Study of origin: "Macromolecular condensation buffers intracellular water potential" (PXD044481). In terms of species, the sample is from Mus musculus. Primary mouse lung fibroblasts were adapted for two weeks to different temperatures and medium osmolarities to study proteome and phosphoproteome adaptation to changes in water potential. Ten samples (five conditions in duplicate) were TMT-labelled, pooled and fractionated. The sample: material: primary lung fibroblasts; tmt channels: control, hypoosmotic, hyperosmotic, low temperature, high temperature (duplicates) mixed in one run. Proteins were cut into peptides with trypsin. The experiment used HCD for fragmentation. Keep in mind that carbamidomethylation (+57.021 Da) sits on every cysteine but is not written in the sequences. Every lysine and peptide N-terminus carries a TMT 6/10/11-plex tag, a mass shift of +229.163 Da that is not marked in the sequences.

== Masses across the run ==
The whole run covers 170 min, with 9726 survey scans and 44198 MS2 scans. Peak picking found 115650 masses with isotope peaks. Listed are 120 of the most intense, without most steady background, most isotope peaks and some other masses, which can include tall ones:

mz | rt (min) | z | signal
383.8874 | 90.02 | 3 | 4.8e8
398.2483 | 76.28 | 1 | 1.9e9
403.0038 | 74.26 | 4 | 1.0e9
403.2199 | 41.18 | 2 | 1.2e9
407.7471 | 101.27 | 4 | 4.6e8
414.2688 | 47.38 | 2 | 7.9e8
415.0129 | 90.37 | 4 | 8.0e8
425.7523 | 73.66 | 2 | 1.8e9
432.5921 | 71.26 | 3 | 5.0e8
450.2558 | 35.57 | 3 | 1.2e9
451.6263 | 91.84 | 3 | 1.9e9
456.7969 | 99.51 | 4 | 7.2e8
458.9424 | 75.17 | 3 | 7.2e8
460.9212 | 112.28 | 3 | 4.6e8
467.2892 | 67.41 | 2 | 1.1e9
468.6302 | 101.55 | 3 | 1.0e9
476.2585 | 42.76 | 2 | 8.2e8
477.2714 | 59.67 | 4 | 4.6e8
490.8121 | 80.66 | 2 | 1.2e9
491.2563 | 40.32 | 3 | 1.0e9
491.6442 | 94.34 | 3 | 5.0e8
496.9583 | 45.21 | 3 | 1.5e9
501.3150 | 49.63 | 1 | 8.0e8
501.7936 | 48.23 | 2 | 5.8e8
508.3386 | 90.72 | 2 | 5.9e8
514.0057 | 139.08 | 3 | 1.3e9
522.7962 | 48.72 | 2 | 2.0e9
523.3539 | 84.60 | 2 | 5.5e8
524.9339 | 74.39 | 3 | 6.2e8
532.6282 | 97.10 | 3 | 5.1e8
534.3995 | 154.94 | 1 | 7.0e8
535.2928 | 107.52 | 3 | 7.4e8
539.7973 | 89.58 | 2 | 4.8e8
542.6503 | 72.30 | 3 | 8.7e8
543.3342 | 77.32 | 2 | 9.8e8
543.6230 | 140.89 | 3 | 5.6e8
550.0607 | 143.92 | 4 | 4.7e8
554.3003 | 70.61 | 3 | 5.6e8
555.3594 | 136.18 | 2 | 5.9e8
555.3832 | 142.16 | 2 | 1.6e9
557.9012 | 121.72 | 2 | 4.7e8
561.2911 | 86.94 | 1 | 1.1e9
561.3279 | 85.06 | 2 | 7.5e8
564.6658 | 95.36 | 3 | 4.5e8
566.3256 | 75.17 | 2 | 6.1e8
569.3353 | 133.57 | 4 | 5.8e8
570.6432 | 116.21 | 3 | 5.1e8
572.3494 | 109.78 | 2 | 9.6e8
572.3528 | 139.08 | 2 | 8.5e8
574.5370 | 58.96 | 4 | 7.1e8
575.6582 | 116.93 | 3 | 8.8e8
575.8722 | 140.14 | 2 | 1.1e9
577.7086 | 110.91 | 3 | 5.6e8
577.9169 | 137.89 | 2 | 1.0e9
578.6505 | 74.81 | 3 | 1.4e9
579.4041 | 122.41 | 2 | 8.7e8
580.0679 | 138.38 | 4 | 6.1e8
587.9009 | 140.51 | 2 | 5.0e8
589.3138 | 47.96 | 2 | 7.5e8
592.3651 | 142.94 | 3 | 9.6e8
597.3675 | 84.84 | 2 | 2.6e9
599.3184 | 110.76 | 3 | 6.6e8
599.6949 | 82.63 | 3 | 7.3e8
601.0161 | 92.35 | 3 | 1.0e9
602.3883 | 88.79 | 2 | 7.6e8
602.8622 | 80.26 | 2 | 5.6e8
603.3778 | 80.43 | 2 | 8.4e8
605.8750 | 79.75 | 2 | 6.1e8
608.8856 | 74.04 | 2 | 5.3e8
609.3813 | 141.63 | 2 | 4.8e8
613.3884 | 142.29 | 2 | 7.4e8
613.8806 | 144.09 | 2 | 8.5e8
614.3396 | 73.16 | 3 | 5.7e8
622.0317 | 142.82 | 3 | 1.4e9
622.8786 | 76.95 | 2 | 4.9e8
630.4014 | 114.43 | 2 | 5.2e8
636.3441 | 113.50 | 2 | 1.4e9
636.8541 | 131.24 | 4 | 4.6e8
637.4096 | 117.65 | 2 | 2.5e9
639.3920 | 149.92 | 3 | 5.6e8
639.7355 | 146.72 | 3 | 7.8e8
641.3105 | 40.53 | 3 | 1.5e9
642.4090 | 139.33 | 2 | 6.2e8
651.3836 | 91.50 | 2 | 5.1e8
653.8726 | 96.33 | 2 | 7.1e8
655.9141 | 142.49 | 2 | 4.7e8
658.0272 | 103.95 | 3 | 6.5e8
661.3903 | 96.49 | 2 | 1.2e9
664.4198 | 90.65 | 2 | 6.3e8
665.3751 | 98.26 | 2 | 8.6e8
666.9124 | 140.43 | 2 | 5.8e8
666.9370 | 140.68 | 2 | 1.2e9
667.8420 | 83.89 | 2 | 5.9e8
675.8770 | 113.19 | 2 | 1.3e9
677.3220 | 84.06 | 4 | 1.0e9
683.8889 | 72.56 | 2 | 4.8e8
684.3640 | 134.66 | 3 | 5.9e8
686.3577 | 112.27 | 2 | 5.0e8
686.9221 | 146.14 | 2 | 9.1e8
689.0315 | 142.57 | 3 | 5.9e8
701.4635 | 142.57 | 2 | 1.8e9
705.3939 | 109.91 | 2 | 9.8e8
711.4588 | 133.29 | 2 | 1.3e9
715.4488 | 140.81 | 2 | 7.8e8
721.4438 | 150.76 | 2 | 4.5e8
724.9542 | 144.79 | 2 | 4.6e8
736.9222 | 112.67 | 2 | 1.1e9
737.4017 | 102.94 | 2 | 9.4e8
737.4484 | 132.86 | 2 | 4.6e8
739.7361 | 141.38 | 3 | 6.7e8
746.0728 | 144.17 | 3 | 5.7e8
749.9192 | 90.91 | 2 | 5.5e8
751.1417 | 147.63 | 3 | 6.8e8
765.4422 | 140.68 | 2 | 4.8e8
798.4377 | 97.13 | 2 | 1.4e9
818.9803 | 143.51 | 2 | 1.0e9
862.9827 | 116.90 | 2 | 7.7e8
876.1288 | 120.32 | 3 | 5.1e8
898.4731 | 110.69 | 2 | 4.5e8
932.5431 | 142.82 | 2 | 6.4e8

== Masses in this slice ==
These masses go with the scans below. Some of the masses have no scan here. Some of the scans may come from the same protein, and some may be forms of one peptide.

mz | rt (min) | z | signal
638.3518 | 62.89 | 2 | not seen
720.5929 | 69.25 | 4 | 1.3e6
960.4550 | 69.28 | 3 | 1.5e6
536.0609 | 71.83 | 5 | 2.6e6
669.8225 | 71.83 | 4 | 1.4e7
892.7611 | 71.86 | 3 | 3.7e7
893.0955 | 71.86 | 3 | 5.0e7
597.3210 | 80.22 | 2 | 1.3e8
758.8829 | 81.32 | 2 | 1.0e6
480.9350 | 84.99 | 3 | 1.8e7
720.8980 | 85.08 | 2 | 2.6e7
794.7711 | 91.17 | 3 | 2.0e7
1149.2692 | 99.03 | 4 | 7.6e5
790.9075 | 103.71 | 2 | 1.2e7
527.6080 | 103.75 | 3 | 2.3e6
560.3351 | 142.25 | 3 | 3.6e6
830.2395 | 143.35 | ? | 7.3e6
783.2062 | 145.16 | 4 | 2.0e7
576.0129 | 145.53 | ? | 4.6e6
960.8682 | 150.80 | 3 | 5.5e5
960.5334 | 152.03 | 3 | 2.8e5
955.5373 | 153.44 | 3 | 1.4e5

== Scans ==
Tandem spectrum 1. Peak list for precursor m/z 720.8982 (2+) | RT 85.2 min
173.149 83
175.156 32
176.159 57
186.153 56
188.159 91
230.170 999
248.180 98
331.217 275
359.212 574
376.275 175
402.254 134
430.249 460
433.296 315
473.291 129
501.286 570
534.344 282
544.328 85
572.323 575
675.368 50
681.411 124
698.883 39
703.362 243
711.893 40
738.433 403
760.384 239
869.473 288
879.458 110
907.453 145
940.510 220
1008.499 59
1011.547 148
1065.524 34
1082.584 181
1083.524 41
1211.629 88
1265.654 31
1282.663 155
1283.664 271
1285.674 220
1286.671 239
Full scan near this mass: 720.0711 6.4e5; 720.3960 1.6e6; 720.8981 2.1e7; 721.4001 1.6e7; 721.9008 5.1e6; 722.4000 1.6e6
What it could be:
  EAAAMGFTGK (prob. 99%)
From: Citramalyl-CoA lyase, mitochondrial (Clybl, Q8R4N0)
Assignments:
  376.275 y1
  433.296 y2
  534.344 y3
  681.411 y4
  738.433 y5
  869.473 y6
  940.510 y7
  1011.547 y8
  1082.584 y9
  359.212 b1
  430.249 b2
  501.286 b3
  572.323 b4
  703.362 b5
  760.384 b6
  907.453 b7
  1008.499 b8
  1065.524 b9
  331.217 a1
  402.254 a2
  473.291 a3
  544.328 a4
  675.368 a5
  879.458 a7
  711.893 precursor-H2O(2+)
  230.170 tag ion

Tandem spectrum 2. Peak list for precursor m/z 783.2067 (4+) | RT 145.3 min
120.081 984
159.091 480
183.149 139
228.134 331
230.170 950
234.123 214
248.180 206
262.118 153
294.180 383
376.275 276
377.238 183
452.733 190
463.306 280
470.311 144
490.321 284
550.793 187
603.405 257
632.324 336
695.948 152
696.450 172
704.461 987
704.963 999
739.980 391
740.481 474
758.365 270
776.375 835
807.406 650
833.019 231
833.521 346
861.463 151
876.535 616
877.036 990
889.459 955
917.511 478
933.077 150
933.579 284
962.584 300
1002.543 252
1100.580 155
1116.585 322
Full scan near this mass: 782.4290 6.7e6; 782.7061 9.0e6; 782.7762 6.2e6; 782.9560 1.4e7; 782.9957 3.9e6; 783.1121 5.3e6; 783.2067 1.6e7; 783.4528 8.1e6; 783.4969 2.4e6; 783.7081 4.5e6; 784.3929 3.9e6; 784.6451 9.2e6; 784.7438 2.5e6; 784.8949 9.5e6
What it could be:
  WTDGSIINFISWAPGKPRPIGK at M+2 (prob. 98%)
From: C-type mannose receptor 2 (Mrc2, Q64449)
Assignments:
  376.275 y1
  704.461 y9(2+)
  739.980 y10(2+)
  833.019 y11(2+)
  876.535 y12(2+)
  933.077 y13(2+)
  632.324 b3
  776.375 b5
  889.459 b6
  1002.543 b7
  1116.585 b8
  695.948 y9-NH3(2+)
  758.365 b5-H2O
  861.463 a6
  228.134 int. IN
  234.123 int. NF-CO
  262.118 int. NF
  120.081 F immonium
  159.091 W immonium
  230.170 tag ion
  696.450 y9-NH3(2+) 13C
  704.963 y9(2+) 13C
  740.481 y10(2+) 13C
  833.521 y11(2+) 13C
  877.036 y12(2+) 13C
  933.579 y13(2+) 13C

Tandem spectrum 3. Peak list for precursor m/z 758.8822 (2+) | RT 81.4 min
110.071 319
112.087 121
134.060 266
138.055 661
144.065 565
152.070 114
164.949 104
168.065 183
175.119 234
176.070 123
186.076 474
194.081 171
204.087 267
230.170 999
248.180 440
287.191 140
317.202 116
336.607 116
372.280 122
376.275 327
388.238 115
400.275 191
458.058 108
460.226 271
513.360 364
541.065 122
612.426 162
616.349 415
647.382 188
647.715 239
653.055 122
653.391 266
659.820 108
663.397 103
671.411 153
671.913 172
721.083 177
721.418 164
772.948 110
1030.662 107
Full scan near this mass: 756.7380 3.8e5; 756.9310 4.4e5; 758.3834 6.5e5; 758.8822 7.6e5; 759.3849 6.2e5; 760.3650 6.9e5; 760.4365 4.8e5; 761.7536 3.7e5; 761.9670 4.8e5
What it could be: no reliable match

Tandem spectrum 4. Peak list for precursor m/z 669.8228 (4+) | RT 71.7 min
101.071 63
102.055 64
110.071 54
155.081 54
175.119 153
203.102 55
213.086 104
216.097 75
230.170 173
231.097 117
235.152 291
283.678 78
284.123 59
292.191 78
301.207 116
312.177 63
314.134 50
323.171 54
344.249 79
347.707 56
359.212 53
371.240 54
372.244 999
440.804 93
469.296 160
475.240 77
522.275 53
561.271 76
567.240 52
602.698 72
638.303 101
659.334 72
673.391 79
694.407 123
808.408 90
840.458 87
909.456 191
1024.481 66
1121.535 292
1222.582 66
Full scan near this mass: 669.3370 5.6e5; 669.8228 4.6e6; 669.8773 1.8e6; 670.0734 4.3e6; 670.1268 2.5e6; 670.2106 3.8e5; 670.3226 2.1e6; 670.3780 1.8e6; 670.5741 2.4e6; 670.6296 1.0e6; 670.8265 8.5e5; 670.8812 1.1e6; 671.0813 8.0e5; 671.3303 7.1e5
What it could be:
  AAPPQEDSQATETPDTGLYYHR (prob. 99%)
From: Nucleobindin-1 (Nucb1, Q02819)
Assignments:
  175.119 y1
  312.177 y2
  475.240 y3
  638.303 y4
  808.408 y6
  909.456 y7
  1024.481 y8
  1121.535 y9
  561.271 y9(2+)
  1222.582 y10
  301.207 b1
  372.244 b2
  469.296 b3
  694.407 b5
  344.249 a2
  203.102 int. TE-CO
  213.086 int. PD
  216.097 int. SQ
  231.097 int. TE
  314.134 int. TPD
  323.171 int. PPQ
  567.240 int. PPQED
  101.071 Q immonium
  102.055 E immonium
  110.071 H immonium
  230.170 tag ion

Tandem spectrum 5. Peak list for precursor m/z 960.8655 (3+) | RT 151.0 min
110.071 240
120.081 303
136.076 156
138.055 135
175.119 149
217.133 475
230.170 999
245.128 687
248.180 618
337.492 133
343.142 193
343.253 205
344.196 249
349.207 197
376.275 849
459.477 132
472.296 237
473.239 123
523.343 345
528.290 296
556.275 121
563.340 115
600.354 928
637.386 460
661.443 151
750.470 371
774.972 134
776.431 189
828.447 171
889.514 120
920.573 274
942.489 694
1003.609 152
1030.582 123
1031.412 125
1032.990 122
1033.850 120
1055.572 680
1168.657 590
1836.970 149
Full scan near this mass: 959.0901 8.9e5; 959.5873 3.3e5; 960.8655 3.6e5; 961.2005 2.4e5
What it could be:
  LEQPMNLIPFVETAM[Oxidation]GLLNFK at M+1 (prob. 90%)
  LEQPMNLIP[Oxidation]FVETAMGLLNFK at M+1 (prob. 10%)
The site of the modification is ambiguous.
From: Citramalyl-CoA lyase, mitochondrial (Clybl, Q8R4N0)
Assignments (top candidate):
  376.275 y1
  523.343 y2
  637.386 y3
  750.470 y4
  920.573 y6
  343.253 b1
  472.296 b2
  600.354 b3
  828.447 b5
  942.489 b6
  1055.572 b7
  1168.657 b8
  1003.609 y7-CH4SO
  217.133 int. PF-CO
  245.128 int. PF
  343.142 int. PMN
  344.196 int. PFV
  473.239 int. PFVE
  120.081 F immonium
  230.170 tag ion

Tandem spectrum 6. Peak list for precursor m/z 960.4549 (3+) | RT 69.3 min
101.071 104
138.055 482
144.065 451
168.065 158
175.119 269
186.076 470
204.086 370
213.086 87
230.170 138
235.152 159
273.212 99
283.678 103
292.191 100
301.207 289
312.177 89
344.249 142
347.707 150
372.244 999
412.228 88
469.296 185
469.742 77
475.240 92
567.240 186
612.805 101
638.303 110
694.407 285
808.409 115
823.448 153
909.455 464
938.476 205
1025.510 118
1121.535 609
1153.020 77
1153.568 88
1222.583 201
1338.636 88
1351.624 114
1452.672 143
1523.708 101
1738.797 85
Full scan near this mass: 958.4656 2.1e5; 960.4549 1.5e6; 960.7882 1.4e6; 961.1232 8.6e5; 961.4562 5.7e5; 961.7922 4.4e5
What it could be:
  AAPPQEDSQATETPDTGLYYHR plus O-linked sugar of composition HexNAc1 (+203.079 Da), site not determined (prob. 90%)
From: Nucleobindin-1 (Nucb1, Q02819)
Assignments:
  175.119 y1
  312.177 y2
  475.240 y3
  638.303 y4
  808.409 y6
  909.455 y7
  1121.535 y9
  1222.583 y10
  1351.624 y11
  1452.672 y12
  1523.708 y13
  1738.797 y15
  1153.020 y20(2+)
  301.207 b1
  372.244 b2
  469.296 b3
  694.407 b5
  823.448 b6
  938.476 b7
  1025.510 b8
  1153.568 b9
  273.212 a1
  344.249 a2
  138.055 HexNAc fragment
  144.065 HexNAc fragment
  168.065 HexNAc-2H2O
  186.076 HexNAc-H2O
  204.086 HexNAc
  1338.636 Y0(2+)
  213.086 int. PD
  567.240 int. PPQED
  101.071 Q immonium
  230.170 tag ion

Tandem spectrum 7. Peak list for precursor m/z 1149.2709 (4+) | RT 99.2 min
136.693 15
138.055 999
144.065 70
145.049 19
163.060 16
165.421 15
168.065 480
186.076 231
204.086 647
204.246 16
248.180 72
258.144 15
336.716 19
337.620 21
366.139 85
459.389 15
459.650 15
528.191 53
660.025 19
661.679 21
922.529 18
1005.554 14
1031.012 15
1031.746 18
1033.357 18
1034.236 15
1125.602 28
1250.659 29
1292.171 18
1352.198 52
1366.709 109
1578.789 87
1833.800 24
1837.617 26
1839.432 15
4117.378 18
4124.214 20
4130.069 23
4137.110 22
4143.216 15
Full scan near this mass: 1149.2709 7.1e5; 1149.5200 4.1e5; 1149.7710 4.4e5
What it could be: unknown

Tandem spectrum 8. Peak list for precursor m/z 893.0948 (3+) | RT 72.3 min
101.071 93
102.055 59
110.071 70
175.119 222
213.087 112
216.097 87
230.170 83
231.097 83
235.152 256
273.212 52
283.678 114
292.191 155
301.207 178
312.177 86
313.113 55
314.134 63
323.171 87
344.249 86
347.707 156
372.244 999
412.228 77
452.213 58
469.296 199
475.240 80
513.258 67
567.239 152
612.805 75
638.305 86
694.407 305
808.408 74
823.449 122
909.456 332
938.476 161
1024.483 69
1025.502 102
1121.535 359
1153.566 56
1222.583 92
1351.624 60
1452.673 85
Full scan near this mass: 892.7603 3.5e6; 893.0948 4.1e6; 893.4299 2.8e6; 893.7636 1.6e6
What it could be:
  AAPPQEDSQATETPDTGLYYHR at M+1 (prob. 99%)
From: Nucleobindin-1 (Nucb1, Q02819)
Assignments:
  175.119 y1
  312.177 y2
  475.240 y3
  638.305 y4
  808.408 y6
  909.456 y7
  1024.483 y8
  1121.535 y9
  1222.583 y10
  1351.624 y11
  1452.673 y12
  301.207 b1
  372.244 b2
  469.296 b3
  694.407 b5
  823.449 b6
  938.476 b7
  1025.502 b8
  1153.566 b9
  273.212 a1
  344.249 a2
  213.087 int. PD
  216.097 int. SQ
  231.097 int. TE
  314.134 int. TPD
  323.171 int. PPQ
  452.213 int. PPQE
  567.239 int. PPQED
  101.071 Q immonium
  102.055 E immonium
  110.071 H immonium
  230.170 tag ion

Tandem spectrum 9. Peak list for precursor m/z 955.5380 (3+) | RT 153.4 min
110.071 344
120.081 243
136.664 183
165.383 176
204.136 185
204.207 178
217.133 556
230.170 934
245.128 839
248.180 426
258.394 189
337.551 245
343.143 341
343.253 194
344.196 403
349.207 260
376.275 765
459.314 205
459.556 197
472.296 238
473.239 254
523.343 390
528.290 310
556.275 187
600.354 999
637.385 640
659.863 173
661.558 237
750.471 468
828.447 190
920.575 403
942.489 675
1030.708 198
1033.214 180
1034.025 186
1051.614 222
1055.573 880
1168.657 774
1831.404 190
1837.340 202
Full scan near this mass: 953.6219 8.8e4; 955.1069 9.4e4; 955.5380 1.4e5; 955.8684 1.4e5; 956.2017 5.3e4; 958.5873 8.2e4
What it could be:
  LEQPMNLIPFVETAMGLLNFK at M+1 (prob. 99%)
From: Citramalyl-CoA lyase, mitochondrial (Clybl, Q8R4N0)
Assignments:
  376.275 y1
  523.343 y2
  637.385 y3
  750.471 y4
  920.575 y6
  1051.614 y7
  343.253 b1
  472.296 b2
  600.354 b3
  828.447 b5
  942.489 b6
  1055.573 b7
  1168.657 b8
  217.133 int. PF-CO
  245.128 int. PF
  343.143 int. PMN
  344.196 int. PFV
  473.239 int. PFVE
  120.081 F immonium
  230.170 tag ion

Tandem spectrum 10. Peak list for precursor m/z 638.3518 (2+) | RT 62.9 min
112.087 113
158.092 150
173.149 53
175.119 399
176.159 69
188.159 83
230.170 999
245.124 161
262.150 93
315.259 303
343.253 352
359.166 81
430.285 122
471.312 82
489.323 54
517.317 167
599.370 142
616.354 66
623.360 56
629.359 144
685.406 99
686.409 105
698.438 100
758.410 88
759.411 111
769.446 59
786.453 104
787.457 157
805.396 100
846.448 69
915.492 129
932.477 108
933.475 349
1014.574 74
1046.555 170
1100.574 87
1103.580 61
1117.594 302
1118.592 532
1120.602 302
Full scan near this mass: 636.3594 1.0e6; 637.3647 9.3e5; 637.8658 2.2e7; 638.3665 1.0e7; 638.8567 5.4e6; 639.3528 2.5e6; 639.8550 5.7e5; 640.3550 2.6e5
What it could be:
  LQGAVCGVSR (prob. 99%)
From: C-type mannose receptor 2 (Mrc2, Q64449)
Assignments:
  175.119 y1
  262.150 y2
  805.396 y8
  343.253 b1
  471.312 b2
  599.370 b4
  698.438 b5
  915.492 b7
  158.092 y1-NH3
  245.124 y2-NH3
  315.259 a1
  112.087 R-NH3 immonium
  230.170 tag ion
Likely also present: LSSPATLNSR, charge 2, m/z 637.87; its peaks: b2 430.285, b3 517.317, b5 685.406, y7 758.410, b6 786.453, y9 932.477

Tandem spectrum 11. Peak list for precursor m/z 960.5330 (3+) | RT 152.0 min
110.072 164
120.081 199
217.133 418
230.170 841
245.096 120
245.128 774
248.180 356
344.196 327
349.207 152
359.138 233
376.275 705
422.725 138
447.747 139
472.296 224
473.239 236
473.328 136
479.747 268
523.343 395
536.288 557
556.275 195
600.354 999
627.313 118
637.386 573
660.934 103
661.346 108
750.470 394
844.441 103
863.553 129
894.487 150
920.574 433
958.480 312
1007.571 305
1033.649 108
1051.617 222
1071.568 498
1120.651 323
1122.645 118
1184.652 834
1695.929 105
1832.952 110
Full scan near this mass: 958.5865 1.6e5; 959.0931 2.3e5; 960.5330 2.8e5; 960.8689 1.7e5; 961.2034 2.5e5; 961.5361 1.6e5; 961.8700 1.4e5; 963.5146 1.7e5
What it could be:
  LEQPM[Oxidation]NLIPFVETAMGLLNFK (prob. 99%)
From: Citramalyl-CoA lyase, mitochondrial (Clybl, Q8R4N0)
Assignments:
  376.275 y1
  523.343 y2
  637.386 y3
  750.470 y4
  863.553 y5
  920.574 y6
  1051.617 y7
  1122.645 y8
  1695.929 y13
  472.296 b2
  600.354 b3
  844.441 b5
  958.480 b6
  1071.568 b7
  1184.652 b8
  894.487 b6-CH4SO
  1007.571 b7-CH4SO
  1120.651 b8-CH4SO
  217.133 int. PF-CO
  245.096 int. PM[Oxidation]
  245.128 int. PF
  344.196 int. PFV
  359.138 int. PM[Oxidation]N
  473.239 int. PFVE
  120.081 F immonium
  230.170 tag ion

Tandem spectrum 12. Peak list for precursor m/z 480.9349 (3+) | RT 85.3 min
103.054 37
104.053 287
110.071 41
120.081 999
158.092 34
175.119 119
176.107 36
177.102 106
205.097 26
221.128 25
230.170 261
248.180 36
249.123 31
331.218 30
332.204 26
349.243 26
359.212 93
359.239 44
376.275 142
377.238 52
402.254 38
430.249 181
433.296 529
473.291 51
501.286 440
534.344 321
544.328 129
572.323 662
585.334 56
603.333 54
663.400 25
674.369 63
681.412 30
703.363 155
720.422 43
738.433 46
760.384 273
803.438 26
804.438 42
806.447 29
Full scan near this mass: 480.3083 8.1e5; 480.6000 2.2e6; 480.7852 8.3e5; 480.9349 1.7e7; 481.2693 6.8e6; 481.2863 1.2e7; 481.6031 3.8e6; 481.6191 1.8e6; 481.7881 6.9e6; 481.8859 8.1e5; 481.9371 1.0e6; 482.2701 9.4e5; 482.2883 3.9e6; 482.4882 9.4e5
The same neutral mass as scan 1, in a different charge state and at about the same time. Recurring here: scan 1's b4, b5, b6, y1, y2, y3, y4 and y5.
What it could be:
  EAAAMGFTGK (prob. 99%)
From: Citramalyl-CoA lyase, mitochondrial (Clybl, Q8R4N0)
Assignments:
  376.275 y1
  433.296 y2
  534.344 y3
  681.412 y4
  738.433 y5
  359.212 b1
  430.249 b2
  501.286 b3
  572.323 b4
  703.363 b5
  760.384 b6
  663.400 y4-H2O
  332.204 y4-H2O(2+)
  720.422 y5-H2O
  331.218 a1
  402.254 a2
  473.291 a3
  544.328 a4
  177.102 int. GF-CO
  205.097 int. GF
  221.128 int. FT-CO
  249.123 int. FT
  104.053 M immonium
  120.081 F immonium
  230.170 tag ion

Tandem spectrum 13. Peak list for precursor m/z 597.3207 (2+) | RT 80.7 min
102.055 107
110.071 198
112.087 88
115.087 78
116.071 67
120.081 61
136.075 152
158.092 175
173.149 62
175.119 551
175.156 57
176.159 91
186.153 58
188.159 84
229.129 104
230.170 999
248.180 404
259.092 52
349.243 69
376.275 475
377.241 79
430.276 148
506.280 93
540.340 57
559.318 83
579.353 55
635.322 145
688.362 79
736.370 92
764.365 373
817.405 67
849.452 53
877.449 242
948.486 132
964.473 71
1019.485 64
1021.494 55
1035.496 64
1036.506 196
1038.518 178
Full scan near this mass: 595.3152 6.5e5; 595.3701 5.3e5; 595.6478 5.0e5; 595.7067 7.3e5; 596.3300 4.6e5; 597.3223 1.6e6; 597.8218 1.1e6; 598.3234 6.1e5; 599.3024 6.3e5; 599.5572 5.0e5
What it could be:
  FEEELAAR (prob. 99%)
From: Nucleobindin-1 (Nucb1, Q02819)
Assignments:
  175.119 y1
  430.276 y4
  559.318 y5
  688.362 y6
  817.405 y7
  377.241 b1
  506.280 b2
  635.322 b3
  764.365 b4
  877.449 b5
  948.486 b6
  158.092 y1-NH3
  229.129 y2-NH3
  349.243 a1
  736.370 a4
  849.452 a5
  102.055 E immonium
  112.087 R-NH3 immonium
  120.081 F immonium
  230.170 tag ion

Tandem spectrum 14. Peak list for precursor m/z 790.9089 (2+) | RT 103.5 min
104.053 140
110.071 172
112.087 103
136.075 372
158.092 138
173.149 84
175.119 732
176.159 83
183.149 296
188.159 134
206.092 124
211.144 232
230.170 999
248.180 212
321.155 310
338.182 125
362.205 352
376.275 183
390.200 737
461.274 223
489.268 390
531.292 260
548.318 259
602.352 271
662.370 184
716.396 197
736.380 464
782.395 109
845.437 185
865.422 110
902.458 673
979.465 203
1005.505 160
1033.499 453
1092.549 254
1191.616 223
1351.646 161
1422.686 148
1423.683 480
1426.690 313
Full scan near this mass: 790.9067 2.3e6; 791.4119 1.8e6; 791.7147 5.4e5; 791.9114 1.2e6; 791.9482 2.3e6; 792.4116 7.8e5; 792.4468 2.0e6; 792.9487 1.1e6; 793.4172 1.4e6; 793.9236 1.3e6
What it could be:
  CVLNEGMPIYR (prob. 99%)
From: DnaJ homolog subfamily A member 1 (Dnaja1, P63037)
Assignments:
  175.119 y1
  338.182 y2
  548.318 y4
  736.380 y6
  865.422 y7
  979.465 y8
  1092.549 y9
  1191.616 y10
  390.200 b1
  489.268 b2
  602.352 b3
  716.396 b4
  845.437 b5
  902.458 b6
  1033.499 b7
  158.092 y1-NH3
  321.155 y2-NH3
  531.292 y4-NH3
  362.205 a1
  461.274 a2
  1005.505 a7
  782.395 precursor-NH3(2+)
  183.149 int. PI-CO
  211.144 int. PI
  104.053 M immonium
  112.087 R-NH3 immonium
  136.075 Y immonium
  230.170 tag ion

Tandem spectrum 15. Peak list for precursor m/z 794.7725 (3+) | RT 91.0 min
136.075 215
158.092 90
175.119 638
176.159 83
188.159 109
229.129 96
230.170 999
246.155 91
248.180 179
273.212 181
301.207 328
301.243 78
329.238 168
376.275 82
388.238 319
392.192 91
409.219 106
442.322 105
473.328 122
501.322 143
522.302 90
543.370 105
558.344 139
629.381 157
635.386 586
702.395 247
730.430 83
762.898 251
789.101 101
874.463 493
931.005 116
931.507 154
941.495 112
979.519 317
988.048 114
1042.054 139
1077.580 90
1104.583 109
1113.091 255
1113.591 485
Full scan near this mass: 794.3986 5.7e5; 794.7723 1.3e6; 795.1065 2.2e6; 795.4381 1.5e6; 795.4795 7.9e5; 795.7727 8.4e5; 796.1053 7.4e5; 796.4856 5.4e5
What it could be:
  ASIGATSNKDTQDILYAR (prob. 99%)
From: Citramalyl-CoA lyase, mitochondrial (Clybl, Q8R4N0)
Assignments:
  175.119 y1
  246.155 y2
  409.219 y3
  522.302 y4
  635.386 y5
  979.519 y8
  941.495 y15(2+)
  301.207 b1
  388.238 b2
  501.322 b3
  558.344 b4
  629.381 b5
  730.430 b6
  931.507 b8
  702.395 b10(2+)
  874.463 b13(2+)
  931.005 b14(2+)
  158.092 y1-NH3
  229.129 y2-NH3
  392.192 y3-NH3
  273.212 a1
  473.328 a3
  789.101 precursor-NH3(3+)
  136.075 Y immonium
  230.170 tag ion

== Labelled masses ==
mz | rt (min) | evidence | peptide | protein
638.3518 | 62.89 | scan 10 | LQGAVCGVSR | Mrc2
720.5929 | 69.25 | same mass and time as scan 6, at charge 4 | AAPPQEDSQATETPDTGLYYHR, carrying O-linked sugar of composition HexNAc1 (+203.079 Da) at an undetermined site | Nucb1
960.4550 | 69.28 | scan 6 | AAPPQEDSQATETPDTGLYYHR, carrying O-linked sugar of composition HexNAc1 (+203.079 Da) at an undetermined site | Nucb1
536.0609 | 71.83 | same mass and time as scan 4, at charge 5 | AAPPQEDSQATETPDTGLYYHR | Nucb1
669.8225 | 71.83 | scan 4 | AAPPQEDSQATETPDTGLYYHR | Nucb1
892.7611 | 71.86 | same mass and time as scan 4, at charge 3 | AAPPQEDSQATETPDTGLYYHR | Nucb1
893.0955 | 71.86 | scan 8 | AAPPQEDSQATETPDTGLYYHR at M+1 | Nucb1
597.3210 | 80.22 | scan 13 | FEEELAAR | Nucb1
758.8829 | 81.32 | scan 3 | not assigned | -
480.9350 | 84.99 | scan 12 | EAAAMGFTGK | Clybl
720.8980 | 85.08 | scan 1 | EAAAMGFTGK | Clybl
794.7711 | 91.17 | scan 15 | ASIGATSNKDTQDILYAR | Clybl
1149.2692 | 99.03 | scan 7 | not assigned | -
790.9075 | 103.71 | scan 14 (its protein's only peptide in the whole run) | CVLNEGMPIYR | Dnaja1 (rests on one peptide)
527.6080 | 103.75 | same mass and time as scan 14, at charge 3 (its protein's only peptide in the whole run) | CVLNEGMPIYR | Dnaja1 (rests on one peptide)
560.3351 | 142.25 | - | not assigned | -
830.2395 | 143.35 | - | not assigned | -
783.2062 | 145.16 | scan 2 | WTDGSIINFISWAPGKPRPIGK at M+2 | Mrc2
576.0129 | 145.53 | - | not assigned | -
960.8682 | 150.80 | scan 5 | LEQPMNLIPFVETAM[Oxidation]GLLNFK at M+1 (site uncertain) | Clybl
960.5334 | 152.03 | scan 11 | LEQPM[Oxidation]NLIPFVETAMGLLNFK | Clybl
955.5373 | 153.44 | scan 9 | LEQPMNLIPFVETAMGLLNFK at M+1 | Clybl

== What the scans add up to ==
- Scans 1, 5, 9, 11, 12 and 15: 3 peptides of Citramalyl-CoA lyase, mitochondrial (Clybl, Q8R4N0). These scans cover residues 158-178, 207-224 and 258-267 of its 338 residues.
- Scans 2 and 10: 2 peptides of C-type mannose receptor 2 (Mrc2, Q64449). These scans cover residues 901-922 and 1237-1246 of its 1479 residues.
- Scans 4, 6, 8 and 13: 2 peptides of Nucleobindin-1 (Nucb1, Q02819). These scans cover residues 31-52 and 349-356 of its 459 residues.